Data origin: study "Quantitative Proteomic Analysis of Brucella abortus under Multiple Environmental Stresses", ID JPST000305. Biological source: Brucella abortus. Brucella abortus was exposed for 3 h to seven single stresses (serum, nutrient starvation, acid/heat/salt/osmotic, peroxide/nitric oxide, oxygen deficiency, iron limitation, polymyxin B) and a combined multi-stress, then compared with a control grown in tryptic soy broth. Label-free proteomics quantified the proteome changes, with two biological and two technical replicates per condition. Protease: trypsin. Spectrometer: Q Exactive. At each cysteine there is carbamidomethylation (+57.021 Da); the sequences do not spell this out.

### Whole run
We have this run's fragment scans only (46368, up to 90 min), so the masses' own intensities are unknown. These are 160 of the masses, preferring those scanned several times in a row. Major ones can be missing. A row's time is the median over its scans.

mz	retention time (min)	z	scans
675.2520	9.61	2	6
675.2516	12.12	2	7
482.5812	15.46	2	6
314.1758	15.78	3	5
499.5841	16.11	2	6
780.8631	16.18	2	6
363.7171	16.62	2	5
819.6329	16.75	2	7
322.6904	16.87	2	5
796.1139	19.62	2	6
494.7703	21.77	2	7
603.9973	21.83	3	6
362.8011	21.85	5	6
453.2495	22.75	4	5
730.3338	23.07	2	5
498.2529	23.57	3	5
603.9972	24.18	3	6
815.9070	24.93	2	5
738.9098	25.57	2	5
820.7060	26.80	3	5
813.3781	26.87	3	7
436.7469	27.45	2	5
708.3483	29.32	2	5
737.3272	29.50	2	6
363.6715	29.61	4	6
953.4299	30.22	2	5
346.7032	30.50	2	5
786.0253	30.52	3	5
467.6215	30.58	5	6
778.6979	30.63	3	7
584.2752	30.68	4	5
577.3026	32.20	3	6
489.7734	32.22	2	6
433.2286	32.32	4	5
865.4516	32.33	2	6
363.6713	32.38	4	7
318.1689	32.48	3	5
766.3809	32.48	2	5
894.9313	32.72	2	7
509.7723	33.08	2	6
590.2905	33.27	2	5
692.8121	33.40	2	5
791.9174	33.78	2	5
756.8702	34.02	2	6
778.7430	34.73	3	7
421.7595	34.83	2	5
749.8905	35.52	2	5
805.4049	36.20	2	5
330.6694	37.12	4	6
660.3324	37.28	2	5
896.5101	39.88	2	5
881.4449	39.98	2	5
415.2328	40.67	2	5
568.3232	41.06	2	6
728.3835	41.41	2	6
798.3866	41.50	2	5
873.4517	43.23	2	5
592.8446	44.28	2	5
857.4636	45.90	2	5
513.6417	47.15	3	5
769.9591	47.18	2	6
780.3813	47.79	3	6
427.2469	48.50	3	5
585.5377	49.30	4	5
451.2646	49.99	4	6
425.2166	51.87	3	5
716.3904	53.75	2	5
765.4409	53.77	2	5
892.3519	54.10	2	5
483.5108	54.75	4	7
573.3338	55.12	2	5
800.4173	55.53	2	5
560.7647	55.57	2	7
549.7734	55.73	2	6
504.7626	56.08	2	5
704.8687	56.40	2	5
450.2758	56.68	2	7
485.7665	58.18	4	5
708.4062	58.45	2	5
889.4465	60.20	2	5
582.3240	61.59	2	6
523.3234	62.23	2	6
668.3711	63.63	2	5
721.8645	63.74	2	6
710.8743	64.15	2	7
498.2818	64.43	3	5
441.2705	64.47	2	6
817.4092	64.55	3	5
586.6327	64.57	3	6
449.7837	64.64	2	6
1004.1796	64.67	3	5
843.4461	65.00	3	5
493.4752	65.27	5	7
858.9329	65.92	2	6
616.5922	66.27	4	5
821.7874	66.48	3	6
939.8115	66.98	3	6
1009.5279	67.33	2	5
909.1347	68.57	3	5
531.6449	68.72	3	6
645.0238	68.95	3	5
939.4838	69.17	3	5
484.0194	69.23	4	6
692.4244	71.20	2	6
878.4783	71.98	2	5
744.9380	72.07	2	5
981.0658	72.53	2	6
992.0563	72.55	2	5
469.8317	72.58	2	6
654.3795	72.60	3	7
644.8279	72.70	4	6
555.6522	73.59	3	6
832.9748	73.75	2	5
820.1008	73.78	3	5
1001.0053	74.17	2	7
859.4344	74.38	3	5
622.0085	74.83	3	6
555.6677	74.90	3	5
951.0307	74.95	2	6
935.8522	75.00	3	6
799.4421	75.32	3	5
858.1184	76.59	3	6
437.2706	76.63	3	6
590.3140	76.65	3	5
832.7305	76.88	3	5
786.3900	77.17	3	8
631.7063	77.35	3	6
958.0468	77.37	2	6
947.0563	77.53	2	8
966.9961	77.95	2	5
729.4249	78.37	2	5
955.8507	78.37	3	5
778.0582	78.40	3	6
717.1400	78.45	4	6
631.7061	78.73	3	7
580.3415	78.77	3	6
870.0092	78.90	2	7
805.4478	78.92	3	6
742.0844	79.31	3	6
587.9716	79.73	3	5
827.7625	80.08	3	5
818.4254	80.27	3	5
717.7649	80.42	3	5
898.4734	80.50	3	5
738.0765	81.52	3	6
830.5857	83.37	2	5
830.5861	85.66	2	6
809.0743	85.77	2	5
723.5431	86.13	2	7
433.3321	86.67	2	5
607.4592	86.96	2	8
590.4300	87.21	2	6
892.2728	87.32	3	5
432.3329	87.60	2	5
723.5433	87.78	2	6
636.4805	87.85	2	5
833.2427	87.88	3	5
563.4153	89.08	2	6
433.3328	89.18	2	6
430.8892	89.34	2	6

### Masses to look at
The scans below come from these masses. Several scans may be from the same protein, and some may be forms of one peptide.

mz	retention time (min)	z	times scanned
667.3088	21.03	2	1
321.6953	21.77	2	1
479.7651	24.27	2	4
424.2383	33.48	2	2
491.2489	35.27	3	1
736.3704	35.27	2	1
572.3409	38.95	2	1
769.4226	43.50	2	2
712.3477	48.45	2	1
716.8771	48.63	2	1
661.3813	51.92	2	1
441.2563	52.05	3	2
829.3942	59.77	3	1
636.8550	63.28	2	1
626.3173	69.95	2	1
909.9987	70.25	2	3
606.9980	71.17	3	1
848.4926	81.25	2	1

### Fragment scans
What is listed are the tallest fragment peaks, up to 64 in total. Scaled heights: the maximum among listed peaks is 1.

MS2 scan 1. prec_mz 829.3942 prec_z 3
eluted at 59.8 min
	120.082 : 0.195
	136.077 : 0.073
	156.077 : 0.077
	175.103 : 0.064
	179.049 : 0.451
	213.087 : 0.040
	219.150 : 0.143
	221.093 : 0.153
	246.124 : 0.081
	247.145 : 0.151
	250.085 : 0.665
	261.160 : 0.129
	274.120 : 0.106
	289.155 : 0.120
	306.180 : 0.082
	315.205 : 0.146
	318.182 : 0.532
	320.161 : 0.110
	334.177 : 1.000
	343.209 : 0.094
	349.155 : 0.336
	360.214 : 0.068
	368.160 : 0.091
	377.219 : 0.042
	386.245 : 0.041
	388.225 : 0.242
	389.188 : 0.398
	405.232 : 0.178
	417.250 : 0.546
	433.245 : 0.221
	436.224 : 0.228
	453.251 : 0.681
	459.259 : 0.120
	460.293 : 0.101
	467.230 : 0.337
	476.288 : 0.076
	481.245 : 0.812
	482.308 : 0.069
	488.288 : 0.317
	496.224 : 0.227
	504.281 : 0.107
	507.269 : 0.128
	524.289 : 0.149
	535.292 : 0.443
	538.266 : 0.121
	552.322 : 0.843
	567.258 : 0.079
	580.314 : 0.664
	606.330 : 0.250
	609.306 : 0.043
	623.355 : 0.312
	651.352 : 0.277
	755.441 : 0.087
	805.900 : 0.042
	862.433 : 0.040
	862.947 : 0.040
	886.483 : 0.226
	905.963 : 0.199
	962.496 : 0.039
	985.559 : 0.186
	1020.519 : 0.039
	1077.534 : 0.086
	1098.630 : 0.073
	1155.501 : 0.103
Possible sequences: unassigned

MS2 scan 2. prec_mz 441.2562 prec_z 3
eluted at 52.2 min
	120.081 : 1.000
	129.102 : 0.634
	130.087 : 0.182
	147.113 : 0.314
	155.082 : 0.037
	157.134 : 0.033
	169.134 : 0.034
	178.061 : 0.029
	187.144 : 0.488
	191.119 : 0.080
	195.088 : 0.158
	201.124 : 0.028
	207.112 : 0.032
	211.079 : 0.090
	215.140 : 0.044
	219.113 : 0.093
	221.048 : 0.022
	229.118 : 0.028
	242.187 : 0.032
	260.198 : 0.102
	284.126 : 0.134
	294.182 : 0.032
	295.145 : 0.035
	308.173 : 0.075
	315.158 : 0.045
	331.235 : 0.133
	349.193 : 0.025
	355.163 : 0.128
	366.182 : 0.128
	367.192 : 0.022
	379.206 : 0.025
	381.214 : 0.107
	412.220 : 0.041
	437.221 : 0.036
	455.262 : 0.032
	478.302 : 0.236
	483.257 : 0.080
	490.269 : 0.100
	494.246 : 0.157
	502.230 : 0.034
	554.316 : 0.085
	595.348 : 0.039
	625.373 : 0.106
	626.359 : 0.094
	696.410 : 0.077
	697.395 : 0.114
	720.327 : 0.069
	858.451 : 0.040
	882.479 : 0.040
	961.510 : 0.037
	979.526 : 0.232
Possible sequences:
- TLKPGEAFFAIK - 0.99
Explained peaks: 120.081 = immonium F; 129.102 = y1-H2O; 130.087 = y1-NH3; 147.113 = y1; 155.082 = internal PG; 187.144 = a2; 191.119 = internal AF-CO; 215.140 = b2; 219.113 = internal AF; 242.187 = y2-H2O; 260.198 = y2; 284.126 = internal PGE; 295.145 = internal FF; 331.235 = y3; 349.193 = b7²⁺; 355.163 = internal PGEA; 366.182 = internal AFF; 412.220 = internal KPGE; 437.221 = internal AFFA; 478.302 = y4; 490.269 = y9²⁺; 502.230 = internal PGEAF; 554.316 = y10²⁺; 625.373 = y5; 626.359 = b6; 696.410 = y6; 697.395 = b7; 882.479 = y8; 961.510 = y9-H2O; 979.526 = y9

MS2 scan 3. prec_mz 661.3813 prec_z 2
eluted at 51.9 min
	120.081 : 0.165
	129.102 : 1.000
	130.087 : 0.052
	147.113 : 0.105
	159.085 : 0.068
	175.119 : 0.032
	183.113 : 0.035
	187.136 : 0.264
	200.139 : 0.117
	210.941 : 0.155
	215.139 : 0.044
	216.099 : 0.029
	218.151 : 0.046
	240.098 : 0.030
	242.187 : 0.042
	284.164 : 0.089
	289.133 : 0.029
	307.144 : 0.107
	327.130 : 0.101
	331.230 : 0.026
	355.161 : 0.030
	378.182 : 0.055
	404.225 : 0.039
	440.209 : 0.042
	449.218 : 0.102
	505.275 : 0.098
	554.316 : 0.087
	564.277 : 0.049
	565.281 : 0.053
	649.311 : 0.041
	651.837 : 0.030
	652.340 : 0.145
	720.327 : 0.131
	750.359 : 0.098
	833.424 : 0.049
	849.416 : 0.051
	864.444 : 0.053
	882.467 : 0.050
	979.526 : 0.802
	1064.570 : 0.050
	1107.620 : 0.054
Same neutral mass as scan 2, in a different charge state and at about the same time. Shared peaks include that scan's b2, y1, y3, y8, y9 and y10²⁺.
Possible sequences:
- TLKPGEAFFAIK - 0.90
Explained peaks: 120.081 = immonium F; 129.102 = y1-H2O; 130.087 = y1-NH3; 147.113 = y1; 215.139 = b2; 242.187 = y2-H2O; 331.230 = y3; 355.161 = internal PGEA; 404.225 = y7-H2O²⁺; 554.316 = y10²⁺; 882.467 = y8; 979.526 = y9; 1107.620 = y10

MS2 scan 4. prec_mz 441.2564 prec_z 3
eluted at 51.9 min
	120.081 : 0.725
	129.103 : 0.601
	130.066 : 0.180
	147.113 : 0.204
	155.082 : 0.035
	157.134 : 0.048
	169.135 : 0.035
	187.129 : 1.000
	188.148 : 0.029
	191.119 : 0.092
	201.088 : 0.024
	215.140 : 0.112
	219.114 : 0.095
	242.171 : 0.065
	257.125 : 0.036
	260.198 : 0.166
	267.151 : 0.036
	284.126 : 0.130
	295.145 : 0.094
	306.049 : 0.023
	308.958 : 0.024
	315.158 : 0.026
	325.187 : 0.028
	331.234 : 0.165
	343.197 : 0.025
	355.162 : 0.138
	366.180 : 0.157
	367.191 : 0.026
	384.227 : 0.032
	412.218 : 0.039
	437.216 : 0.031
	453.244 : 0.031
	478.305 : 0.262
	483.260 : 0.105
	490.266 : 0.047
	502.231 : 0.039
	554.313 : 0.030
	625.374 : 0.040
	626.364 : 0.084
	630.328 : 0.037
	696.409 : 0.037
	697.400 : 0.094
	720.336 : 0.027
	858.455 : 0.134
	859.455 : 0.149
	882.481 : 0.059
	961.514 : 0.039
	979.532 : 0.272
The same precursor as scan 2 and at about the same time. Recurring here: scan 2's y3, y4, y5, y6, y8, y9, y9²⁺ and y10²⁺.
Possible sequences:
- TLKPGEAFFAIK - 0.99
Explained peaks: 120.081 = immonium F; 129.103 = y1-H2O; 147.113 = y1; 215.140 = b2; 260.198 = y2; 284.126 = internal PGE; 331.234 = y3; 355.162 = internal PGEA; 366.180 = internal AFF; 412.218 = internal KPGE; 478.305 = y4; 490.266 = y9²⁺; 502.231 = internal PGEAF; 554.313 = y10²⁺; 625.374 = y5; 696.409 = y6; 697.400 = b7; 882.481 = y8; 961.514 = y9-H2O; 979.532 = y9

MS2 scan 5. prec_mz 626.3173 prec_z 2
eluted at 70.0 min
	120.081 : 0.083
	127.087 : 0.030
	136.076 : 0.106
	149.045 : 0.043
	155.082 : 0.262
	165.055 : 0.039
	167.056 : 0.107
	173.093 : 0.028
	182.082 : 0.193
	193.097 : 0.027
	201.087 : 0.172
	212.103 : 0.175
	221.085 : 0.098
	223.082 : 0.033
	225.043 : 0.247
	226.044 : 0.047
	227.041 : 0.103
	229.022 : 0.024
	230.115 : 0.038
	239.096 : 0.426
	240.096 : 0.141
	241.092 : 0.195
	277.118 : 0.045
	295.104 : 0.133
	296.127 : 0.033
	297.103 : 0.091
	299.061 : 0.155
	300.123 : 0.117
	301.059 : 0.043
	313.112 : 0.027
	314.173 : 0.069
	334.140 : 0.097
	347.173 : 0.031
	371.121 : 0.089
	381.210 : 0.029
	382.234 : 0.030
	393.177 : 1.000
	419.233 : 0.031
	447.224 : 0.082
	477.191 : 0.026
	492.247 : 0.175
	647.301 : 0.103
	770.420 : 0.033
Possible sequences:
- AEIFEGIVPGGY - 0.99
Explained peaks: 120.081 = immonium F; 136.076 = immonium Y; 173.093 = a2; 182.082 = y1; 201.087 = b2; 212.103 = internal PGG; 296.127 = y3; 314.173 = b3; 334.140 = internal FEG; 393.177 = y4; 447.224 = internal IFEG; 492.247 = y5; 647.301 = b6

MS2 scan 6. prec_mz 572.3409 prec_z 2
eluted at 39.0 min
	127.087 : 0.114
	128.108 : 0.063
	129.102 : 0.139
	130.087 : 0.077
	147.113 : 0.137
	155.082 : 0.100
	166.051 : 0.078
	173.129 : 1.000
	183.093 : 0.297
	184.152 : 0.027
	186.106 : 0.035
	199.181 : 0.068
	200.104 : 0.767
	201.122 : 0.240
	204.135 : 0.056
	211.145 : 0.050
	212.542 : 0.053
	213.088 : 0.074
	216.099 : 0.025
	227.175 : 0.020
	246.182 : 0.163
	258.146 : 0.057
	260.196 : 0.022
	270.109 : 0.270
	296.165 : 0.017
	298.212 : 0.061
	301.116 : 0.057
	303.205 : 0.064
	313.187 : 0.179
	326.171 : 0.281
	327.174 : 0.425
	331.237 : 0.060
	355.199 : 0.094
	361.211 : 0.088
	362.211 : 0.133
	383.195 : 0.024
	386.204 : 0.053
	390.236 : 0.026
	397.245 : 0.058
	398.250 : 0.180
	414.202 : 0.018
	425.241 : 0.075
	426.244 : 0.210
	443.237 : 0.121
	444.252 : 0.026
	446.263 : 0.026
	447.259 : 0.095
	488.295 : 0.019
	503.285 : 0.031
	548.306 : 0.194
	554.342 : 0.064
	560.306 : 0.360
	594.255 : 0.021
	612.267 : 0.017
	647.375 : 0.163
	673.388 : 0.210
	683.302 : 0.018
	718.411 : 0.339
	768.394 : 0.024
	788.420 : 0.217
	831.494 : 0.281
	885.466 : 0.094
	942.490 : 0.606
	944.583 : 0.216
Possible sequences:
- AQIIAVTGSVGK - 0.99
Explained peaks: 129.102 = y1-H2O; 130.087 = y1-NH3; 147.113 = y1; 200.104 = b2; 204.135 = y2; 258.146 = internal VTG; 296.165 = b3-NH3; 298.212 = internal IIA; 303.205 = y3; 313.187 = b3; 390.236 = y4; 447.259 = y5; 548.306 = y6; 647.375 = y7; 718.411 = y8; 831.494 = y9; 944.583 = y10

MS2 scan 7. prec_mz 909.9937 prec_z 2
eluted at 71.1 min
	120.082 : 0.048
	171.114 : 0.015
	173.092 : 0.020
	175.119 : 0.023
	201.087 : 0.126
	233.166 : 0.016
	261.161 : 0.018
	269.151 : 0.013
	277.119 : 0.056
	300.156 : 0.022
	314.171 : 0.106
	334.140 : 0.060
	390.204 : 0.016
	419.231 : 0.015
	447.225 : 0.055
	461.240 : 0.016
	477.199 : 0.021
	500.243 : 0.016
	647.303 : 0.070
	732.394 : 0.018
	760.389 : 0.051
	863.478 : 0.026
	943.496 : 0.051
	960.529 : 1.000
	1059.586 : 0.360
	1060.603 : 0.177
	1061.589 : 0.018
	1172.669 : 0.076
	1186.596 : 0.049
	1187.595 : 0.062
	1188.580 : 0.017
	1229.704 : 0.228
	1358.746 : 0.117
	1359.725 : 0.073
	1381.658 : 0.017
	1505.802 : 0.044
Relative to scan 5, this peptide measures about 567.35 Da heavier. Recurring here: that scan's b2, b3 and b6. Shifted by that mass: scan 5's y3 to 863.478 (y8 here), y4 to 960.529 (y9 here), y5 to 1059.586 (y10 here).
Possible sequences:
- AEIFEGIVPGGYALLNR - 0.99
Explained peaks: 120.082 = immonium F; 171.114 = internal GI; 173.092 = a2; 175.119 = y1; 201.087 = b2; 233.166 = internal IF-CO; 261.161 = internal IF; 277.119 = internal FE; 300.156 = internal EGI; 314.171 = b3; 334.140 = internal FEG; 390.204 = internal EIF; 447.225 = internal IFEG; 461.240 = b4; 647.303 = b6; 732.394 = a7; 760.389 = b7; 863.478 = y8; 943.496 = y9-NH3; 960.529 = y9; 1059.586 = y10; 1172.669 = y11; 1229.704 = y12; 1358.746 = y13; 1505.802 = y14

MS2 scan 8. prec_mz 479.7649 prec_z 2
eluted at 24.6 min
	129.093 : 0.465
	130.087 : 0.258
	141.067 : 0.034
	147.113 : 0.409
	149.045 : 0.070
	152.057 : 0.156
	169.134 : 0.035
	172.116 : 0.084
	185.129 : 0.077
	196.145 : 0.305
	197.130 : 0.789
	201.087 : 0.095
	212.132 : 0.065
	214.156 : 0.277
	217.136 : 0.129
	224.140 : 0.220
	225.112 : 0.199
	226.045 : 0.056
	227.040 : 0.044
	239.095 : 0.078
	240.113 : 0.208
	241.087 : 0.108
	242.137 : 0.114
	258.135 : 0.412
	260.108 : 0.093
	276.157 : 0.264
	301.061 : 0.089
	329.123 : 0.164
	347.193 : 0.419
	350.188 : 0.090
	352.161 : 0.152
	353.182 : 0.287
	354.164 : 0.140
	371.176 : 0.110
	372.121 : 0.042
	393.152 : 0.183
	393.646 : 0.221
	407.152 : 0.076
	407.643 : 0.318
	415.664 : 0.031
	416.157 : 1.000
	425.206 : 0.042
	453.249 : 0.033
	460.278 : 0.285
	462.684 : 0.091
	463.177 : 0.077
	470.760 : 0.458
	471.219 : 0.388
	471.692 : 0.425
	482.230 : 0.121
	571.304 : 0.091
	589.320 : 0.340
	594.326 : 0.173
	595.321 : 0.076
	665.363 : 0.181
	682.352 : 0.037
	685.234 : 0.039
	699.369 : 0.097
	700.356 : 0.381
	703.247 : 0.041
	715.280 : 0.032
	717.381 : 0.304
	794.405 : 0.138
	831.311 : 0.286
Possible sequences:
- QLQELAEK - 0.99
Explained peaks: 130.087 = y1-NH3; 147.113 = y1; 214.156 = a2; 224.140 = b2-H2O; 276.157 = y2; 347.193 = y3; 350.188 = y6-H2O²⁺; 353.182 = b3-NH3; 460.278 = y4; 470.760 = parent-H2O²⁺; 482.230 = b4-NH3; 589.320 = y5; 594.326 = b5-H2O; 665.363 = b6-H2O; 699.369 = y6-H2O; 700.356 = y6-NH3; 717.381 = y6; 794.405 = b7-H2O

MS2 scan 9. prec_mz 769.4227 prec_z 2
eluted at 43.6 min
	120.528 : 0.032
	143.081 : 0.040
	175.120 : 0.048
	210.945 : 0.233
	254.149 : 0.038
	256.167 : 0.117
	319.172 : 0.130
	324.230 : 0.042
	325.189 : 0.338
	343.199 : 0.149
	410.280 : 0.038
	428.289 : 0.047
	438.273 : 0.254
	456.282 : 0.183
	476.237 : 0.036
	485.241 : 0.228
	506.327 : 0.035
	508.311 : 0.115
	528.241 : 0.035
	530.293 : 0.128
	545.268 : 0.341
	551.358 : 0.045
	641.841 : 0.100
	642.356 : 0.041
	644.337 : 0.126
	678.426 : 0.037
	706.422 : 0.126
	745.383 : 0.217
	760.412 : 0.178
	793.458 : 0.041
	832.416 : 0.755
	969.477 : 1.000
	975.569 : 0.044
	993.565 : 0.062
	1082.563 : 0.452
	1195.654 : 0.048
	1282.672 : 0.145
Possible sequences:
- AALSLLHSTVPEGSR - 0.99
Explained peaks: 143.081 = b2; 175.120 = y1; 256.167 = b3; 319.172 = y3; 325.189 = b4-H2O; 343.199 = b4; 428.289 = a5; 438.273 = b5-H2O; 456.282 = b5; 476.237 = y9-H2O²⁺; 485.241 = y9²⁺; 528.241 = y5-NH3; 545.268 = y5; 551.358 = b6-H2O; 641.841 = y12²⁺; 644.337 = y6; 678.426 = a7; 706.422 = b7; 745.383 = y7; 760.412 = parent-H2O²⁺; 793.458 = b8; 832.416 = y8; 969.477 = y9; 975.569 = b10-H2O; 993.565 = b10; 1082.563 = y10; 1195.654 = y11; 1282.672 = y12

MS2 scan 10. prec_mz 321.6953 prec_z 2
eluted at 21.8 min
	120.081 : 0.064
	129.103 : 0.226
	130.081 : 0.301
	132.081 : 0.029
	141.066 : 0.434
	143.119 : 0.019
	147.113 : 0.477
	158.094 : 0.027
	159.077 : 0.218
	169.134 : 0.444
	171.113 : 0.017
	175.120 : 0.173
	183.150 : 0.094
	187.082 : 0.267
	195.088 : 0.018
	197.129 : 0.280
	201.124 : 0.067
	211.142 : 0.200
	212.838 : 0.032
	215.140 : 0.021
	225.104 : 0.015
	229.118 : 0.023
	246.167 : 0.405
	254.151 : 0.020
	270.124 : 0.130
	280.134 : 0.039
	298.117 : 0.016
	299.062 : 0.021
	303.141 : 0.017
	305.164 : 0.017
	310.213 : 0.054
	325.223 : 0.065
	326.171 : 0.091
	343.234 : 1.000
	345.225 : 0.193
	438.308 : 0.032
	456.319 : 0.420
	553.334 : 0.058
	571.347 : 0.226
Possible sequences: unknown

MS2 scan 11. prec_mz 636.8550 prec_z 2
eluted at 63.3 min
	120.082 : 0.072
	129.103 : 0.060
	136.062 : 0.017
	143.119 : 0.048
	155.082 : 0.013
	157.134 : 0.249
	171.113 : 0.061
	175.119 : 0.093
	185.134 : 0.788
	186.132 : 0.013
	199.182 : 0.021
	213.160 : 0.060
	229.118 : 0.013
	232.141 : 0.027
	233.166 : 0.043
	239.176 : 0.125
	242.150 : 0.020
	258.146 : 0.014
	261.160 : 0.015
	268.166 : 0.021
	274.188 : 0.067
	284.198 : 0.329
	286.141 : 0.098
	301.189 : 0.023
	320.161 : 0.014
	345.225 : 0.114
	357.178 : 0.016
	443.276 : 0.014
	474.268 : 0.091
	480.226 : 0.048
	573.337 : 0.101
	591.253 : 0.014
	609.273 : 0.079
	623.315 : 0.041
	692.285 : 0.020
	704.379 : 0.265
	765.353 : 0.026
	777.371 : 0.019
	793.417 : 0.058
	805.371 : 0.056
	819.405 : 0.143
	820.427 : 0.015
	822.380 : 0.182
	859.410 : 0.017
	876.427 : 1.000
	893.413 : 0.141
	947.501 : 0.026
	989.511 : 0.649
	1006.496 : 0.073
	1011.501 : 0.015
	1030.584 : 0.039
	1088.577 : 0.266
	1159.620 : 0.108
Possible sequences:
- IAVLGDMVELGR - 0.99
Explained peaks: 157.134 = a2; 175.119 = y1; 213.160 = internal VL; 229.118 = internal VE; 232.141 = y2; 284.198 = b3; 286.141 = internal LGD; 345.225 = y3; 474.268 = y4; 573.337 = y5; 704.379 = y6; 819.405 = y7; 876.427 = y8; 989.511 = y9; 1088.577 = y10; 1159.620 = y11
Further peaks fit a co-eluting peptide: VAFGSDDLVIAGGVESMSR (3+), giving 171.113 = b2; 480.226 = y4; 692.285 = b7; 765.353 = y7; 805.371 = b8; 822.380 = y8; 893.413 = y9; 1006.496 = y10

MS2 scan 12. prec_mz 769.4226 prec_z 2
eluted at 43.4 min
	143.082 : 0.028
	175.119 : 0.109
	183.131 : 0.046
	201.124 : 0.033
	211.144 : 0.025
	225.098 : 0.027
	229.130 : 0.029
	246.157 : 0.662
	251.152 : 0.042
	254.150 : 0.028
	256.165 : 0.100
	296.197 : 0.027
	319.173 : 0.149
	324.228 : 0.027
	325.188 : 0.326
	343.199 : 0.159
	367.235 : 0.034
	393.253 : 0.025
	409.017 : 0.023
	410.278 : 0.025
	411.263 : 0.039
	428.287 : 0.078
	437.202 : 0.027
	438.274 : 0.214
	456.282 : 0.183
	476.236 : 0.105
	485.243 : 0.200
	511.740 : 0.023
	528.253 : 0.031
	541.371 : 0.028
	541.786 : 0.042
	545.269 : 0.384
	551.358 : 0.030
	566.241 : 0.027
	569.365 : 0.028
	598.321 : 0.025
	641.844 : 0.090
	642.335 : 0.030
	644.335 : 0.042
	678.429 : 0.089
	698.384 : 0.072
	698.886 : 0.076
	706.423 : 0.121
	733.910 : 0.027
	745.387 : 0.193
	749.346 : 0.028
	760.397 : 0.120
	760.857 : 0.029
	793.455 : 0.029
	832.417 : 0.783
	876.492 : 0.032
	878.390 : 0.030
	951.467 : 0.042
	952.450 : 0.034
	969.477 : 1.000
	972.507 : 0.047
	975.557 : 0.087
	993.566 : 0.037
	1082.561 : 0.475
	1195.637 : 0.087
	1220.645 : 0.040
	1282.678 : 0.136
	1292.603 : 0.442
Same precursor as scan 9 and at about the same time. Recurring here: that scan's y7, y8, y9, y9²⁺, y10, y11, y12 and y12²⁺.
Possible sequences:
- AALSLLHSTVPEGSR - 0.99
Explained peaks: 143.082 = b2; 175.119 = y1; 201.124 = internal LS; 225.098 = internal HS; 251.152 = internal LH; 256.165 = b3; 319.173 = y3; 325.188 = b4-H2O; 343.199 = b4; 428.287 = a5; 438.274 = b5-H2O; 456.282 = b5; 476.236 = y9-H2O²⁺; 485.243 = y9²⁺; 541.371 = a6; 541.786 = y10²⁺; 545.269 = y5; 551.358 = b6-H2O; 569.365 = b6; 598.321 = y11²⁺; 641.844 = y12²⁺; 644.335 = y6; 678.429 = a7; 698.384 = y13²⁺; 698.886 = y13²⁺ iso1; 706.423 = b7; 733.910 = y14²⁺; 745.387 = y7; 793.455 = b8; 832.417 = y8; 876.492 = b9-H2O; 951.467 = y9-H2O; 952.450 = y9-NH3; 969.477 = y9; 975.557 = b10-H2O; 993.566 = b10; 1082.561 = y10; 1195.637 = y11; 1282.678 = y12

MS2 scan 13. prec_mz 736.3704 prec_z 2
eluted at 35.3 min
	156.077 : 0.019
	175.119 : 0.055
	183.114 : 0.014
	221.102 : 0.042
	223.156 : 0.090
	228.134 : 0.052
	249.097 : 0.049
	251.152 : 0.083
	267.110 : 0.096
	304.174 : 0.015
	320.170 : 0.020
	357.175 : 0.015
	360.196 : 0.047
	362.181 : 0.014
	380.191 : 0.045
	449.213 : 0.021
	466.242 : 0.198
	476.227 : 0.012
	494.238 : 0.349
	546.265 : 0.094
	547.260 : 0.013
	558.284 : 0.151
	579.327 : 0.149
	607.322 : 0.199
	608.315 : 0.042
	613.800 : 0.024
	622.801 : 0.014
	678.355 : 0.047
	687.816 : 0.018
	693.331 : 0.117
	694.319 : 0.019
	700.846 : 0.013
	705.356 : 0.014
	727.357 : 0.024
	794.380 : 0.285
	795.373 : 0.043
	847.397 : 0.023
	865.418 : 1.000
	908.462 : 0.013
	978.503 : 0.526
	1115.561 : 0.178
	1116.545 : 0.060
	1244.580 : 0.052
Possible sequences:
- AGVEHIATFGENAR - 0.99
Explained peaks: 175.119 = y1; 223.156 = internal HI-CO; 228.134 = b3; 249.097 = internal EH-H2O; 251.152 = internal HI; 267.110 = internal EH; 357.175 = b4; 360.196 = y3; 362.181 = internal EHI-H2O; 380.191 = internal EHI; 466.242 = a5; 476.227 = b5-H2O; 494.238 = b5; 546.265 = y5; 558.284 = y10²⁺; 579.327 = a6; 607.322 = b6; 613.800 = b12²⁺; 622.801 = y11²⁺; 678.355 = b7; 693.331 = y6; 700.846 = y13²⁺; 727.357 = parent-H2O²⁺; 794.380 = y7; 847.397 = y8-H2O; 865.418 = y8; 908.462 = b9-H2O; 978.503 = y9; 1115.561 = y10; 1244.580 = y11

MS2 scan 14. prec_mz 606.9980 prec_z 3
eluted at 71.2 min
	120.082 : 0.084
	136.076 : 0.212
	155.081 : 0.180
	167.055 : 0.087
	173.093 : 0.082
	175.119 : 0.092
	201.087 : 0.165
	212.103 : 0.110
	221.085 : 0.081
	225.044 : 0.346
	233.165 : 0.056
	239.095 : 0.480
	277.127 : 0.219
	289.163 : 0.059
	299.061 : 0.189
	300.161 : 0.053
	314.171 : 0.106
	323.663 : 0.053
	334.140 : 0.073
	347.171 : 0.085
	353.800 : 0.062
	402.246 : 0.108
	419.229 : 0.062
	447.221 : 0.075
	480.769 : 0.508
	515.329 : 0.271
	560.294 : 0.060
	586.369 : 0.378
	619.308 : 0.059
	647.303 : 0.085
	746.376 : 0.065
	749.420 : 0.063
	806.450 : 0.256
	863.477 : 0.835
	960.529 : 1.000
The same neutral mass as scan 7, at another charge and at about the same time. The peaks in common include scan 7's b2, b3, b6, y1, y8 and y9.
Possible sequences:
- AEIFEGIVPGGYALLNR - 0.99
Explained peaks: 120.082 = immonium F; 136.076 = immonium Y; 155.081 = internal PG; 173.093 = a2; 175.119 = y1; 201.087 = b2; 212.103 = internal PGG; 289.163 = y2; 314.171 = b3; 334.140 = internal FEG; 402.246 = y3; 447.221 = internal IFEG; 480.769 = y9²⁺; 515.329 = y4; 586.369 = y5; 619.308 = a6; 647.303 = b6; 749.420 = y6; 806.450 = y7; 863.477 = y8; 960.529 = y9

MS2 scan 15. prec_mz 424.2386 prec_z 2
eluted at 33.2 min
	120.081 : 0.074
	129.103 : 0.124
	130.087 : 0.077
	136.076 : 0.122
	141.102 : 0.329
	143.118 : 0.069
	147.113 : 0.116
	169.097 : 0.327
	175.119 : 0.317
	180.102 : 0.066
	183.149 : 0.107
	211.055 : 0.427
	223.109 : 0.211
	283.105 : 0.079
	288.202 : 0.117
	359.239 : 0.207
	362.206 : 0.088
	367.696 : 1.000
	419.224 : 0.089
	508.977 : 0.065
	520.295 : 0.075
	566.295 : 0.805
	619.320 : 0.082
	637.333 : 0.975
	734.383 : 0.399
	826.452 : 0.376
Possible sequences:
- LPAFGNTK - 0.99
Explained peaks: 120.081 = immonium F; 129.103 = y1-H2O; 130.087 = y1-NH3; 141.102 = internal PA-CO; 147.113 = y1; 169.097 = internal PA; 183.149 = a2; 362.206 = y3; 367.696 = y7²⁺; 419.224 = y4; 566.295 = y5; 619.320 = y6-H2O; 637.333 = y6; 734.383 = y7

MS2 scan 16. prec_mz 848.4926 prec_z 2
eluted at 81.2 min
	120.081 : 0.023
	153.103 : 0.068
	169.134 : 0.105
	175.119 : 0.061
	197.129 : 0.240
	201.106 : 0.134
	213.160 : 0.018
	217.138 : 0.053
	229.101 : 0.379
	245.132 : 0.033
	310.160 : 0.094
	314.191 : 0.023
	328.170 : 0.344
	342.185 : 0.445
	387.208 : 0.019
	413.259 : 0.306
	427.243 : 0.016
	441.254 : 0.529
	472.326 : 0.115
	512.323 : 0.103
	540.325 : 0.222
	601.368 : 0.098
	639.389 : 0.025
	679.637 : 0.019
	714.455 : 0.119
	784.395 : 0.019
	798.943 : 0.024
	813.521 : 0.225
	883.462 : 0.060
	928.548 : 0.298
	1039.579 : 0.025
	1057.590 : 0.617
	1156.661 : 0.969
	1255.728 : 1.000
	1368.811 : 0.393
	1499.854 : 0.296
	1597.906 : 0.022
Possible sequences:
- VPMIVVEDVLEALIR - 0.99
Explained peaks: 169.134 = a2; 175.119 = y1; 197.129 = b2; 201.106 = internal PM-CO; 213.160 = internal IV; 217.138 = internal MI-CO; 229.101 = internal PM; 245.132 = internal MI; 310.160 = b3-H2O; 328.170 = b3; 342.185 = internal PMI; 413.259 = a4; 441.254 = b4; 472.326 = y4; 540.325 = b5; 601.368 = y5; 639.389 = b6; 714.455 = y6; 813.521 = y7; 883.462 = b8; 928.548 = y8; 1039.579 = y9-H2O; 1057.590 = y9; 1156.661 = y10; 1255.728 = y11; 1368.811 = y12; 1499.854 = y13

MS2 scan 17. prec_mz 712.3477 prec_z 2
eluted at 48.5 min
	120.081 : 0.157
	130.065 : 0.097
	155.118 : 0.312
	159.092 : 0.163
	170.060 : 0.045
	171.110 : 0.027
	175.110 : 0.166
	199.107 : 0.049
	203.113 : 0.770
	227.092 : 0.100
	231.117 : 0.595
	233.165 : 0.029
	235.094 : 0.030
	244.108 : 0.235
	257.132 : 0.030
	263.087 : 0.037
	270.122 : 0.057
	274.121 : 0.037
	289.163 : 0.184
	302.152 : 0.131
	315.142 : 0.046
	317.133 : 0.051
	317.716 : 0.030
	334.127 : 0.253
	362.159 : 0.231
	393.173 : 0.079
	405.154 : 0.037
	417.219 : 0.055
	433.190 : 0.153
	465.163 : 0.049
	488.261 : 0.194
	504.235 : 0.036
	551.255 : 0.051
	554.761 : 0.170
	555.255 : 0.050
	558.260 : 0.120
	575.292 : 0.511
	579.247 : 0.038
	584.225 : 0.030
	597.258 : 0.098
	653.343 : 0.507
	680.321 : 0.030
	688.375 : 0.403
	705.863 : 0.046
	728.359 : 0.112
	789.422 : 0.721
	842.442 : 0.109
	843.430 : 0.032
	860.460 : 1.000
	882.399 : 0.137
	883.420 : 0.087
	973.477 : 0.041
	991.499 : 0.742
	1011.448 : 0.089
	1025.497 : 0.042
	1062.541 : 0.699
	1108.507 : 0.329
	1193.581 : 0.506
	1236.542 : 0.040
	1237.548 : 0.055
Possible sequences:
- VMMAMATLSAQGGR - 0.99
Explained peaks: 231.117 = b2; 235.094 = internal MM-CO; 263.087 = internal MM; 274.121 = internal AMA; 289.163 = y3; 334.127 = internal MMA; 362.159 = b3; 417.219 = y4; 433.190 = b4; 488.261 = y5; 558.260 = y6-NH3; 575.292 = y6; 688.375 = y7; 789.422 = y8; 842.442 = y9-H2O; 843.430 = y9-NH3; 860.460 = y9; 991.499 = y10; 1062.541 = y11; 1193.581 = y12

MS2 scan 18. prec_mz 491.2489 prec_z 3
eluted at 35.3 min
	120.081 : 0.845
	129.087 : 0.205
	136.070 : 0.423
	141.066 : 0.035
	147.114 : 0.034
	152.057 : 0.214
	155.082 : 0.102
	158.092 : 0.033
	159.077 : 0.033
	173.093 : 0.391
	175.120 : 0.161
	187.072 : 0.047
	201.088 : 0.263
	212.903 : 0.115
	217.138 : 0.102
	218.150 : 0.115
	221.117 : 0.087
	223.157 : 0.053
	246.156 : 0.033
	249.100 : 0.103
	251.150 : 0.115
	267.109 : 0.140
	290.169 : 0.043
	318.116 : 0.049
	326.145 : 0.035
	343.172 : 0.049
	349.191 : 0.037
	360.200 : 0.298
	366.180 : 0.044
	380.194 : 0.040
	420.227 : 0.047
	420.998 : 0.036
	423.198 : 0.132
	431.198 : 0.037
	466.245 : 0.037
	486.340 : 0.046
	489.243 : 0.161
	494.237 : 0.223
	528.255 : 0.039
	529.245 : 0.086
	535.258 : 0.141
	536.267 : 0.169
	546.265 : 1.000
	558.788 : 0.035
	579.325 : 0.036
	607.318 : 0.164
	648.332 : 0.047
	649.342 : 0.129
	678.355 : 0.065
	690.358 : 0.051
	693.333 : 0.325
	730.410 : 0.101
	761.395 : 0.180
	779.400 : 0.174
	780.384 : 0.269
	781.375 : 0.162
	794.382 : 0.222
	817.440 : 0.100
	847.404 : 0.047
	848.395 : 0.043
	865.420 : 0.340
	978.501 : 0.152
Same neutral mass as scan 13, in a different charge state and at about the same time. The peaks in common include that scan's b7, y1, y3, y5, y6, y7, y8 and y9.
Possible sequences:
- AGVEHIATFGENAR - 0.99
Explained peaks: 120.081 = immonium F; 155.082 = internal AT-H2O; 158.092 = y1-NH3; 159.077 = internal GE-CO; 173.093 = internal AT; 175.120 = y1; 187.072 = internal GE; 223.157 = internal HI-CO; 246.156 = y2; 249.100 = internal EH-H2O; 251.150 = internal HI; 267.109 = internal EH; 343.172 = y3-NH3; 360.200 = y3; 366.180 = internal VEH; 380.194 = internal EHI; 423.198 = internal GVEH; 466.245 = a5; 489.243 = y4; 494.237 = b5; 528.255 = y5-H2O; 546.265 = y5; 579.325 = a6; 607.318 = b6; 678.355 = b7; 693.333 = y6; 761.395 = b8-H2O; 779.400 = b8; 794.382 = y7; 847.404 = y8-H2O; 848.395 = y8-NH3; 865.420 = y8; 978.501 = y9

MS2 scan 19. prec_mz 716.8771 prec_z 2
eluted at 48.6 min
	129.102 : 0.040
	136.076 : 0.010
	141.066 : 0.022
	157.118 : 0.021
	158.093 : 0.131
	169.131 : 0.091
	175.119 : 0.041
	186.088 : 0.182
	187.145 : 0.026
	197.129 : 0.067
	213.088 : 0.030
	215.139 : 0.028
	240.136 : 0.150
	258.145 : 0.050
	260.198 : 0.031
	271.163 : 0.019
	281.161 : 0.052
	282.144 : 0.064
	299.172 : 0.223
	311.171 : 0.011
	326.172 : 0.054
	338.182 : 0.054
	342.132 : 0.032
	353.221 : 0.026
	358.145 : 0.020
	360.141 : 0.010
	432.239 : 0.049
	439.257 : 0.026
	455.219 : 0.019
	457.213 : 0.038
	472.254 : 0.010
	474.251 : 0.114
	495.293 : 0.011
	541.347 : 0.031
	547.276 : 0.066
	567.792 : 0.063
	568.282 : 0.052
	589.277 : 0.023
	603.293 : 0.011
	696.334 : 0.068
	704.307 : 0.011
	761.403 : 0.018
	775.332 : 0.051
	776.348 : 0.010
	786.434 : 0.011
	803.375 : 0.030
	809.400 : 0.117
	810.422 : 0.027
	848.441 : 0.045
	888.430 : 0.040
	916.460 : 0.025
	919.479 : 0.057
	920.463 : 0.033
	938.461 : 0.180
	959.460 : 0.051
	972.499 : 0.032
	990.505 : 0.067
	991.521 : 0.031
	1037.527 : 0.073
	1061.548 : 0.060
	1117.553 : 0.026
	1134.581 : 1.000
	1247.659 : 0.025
Possible sequences:
- NALPVEIQTEYR - 0.99
Explained peaks: 136.076 = immonium Y; 158.093 = a2; 175.119 = y1; 186.088 = b2; 197.129 = internal PV; 281.161 = b3-H2O; 282.144 = b3-NH3; 299.172 = b3; 326.172 = internal PVE; 338.182 = y2; 439.257 = internal LPVE; 495.293 = b5; 567.792 = y9²⁺; 696.334 = y5; 938.461 = y7; 1037.527 = y8; 1117.553 = y9-NH3; 1134.581 = y9; 1247.659 = y10

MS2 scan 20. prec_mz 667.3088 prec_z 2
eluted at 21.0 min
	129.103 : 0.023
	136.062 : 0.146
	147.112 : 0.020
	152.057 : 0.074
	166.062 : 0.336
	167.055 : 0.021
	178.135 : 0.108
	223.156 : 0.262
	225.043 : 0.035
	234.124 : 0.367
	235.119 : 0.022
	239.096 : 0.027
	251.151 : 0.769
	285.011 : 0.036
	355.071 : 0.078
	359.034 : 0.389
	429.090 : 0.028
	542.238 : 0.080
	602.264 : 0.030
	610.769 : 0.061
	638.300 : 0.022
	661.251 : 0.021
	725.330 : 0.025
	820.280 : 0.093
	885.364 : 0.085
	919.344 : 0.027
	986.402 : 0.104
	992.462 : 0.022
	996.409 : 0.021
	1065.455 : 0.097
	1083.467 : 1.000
Possible sequences:
- LHPTCSCMTVK - 0.99
Explained peaks: 129.103 = y1-H2O; 147.112 = y1; 223.156 = a2; 235.119 = internal HP; 251.151 = b2; 542.238 = y9²⁺; 610.769 = y10²⁺; 638.300 = y5; 725.330 = y6; 885.364 = y7; 986.402 = y8; 1065.455 = y9-H2O; 1083.467 = y9

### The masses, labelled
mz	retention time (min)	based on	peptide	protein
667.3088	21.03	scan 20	LHPTCSCMTVK	murF
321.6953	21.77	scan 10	unknown	-
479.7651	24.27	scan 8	QLQELAEK	murF
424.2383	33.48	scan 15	LPAFGNTK	murF
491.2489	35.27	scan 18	AGVEHIATFGENAR	murF
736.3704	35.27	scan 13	AGVEHIATFGENAR	murF
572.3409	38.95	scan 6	AQIIAVTGSVGK	murF
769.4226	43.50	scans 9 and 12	AALSLLHSTVPEGSR	murF
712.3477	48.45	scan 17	VMMAMATLSAQGGR	murF
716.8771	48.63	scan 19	NALPVEIQTEYR	murF
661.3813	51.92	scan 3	TLKPGEAFFAIK	murF
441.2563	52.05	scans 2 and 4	TLKPGEAFFAIK	murF
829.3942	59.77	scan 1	unknown	-
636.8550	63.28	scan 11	IAVLGDMVELGR	murF
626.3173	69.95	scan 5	AEIFEGIVPGGY	murF
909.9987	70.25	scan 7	AEIFEGIVPGGYALLNR	murF
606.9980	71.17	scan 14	AEIFEGIVPGGYALLNR	murF
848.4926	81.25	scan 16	VPMIVVEDVLEALIR	murF

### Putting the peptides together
- Scans 2, 3, 4, 5, 6, 7, 8, 9, 11, 12, 13, 14, 15, 16, 17, 18, 19 and 20: 13 peptides of UDP-N-acetylmuramoyl-tripeptide--D-alanyl-D-alanine ligase (murF, Q57C74). These scans cover residues 41-52, 80-102, 113-124, 216-232, 239-260, 270-280, 318-331, 360-374, 378-389 and 422-433 of its 481 residues.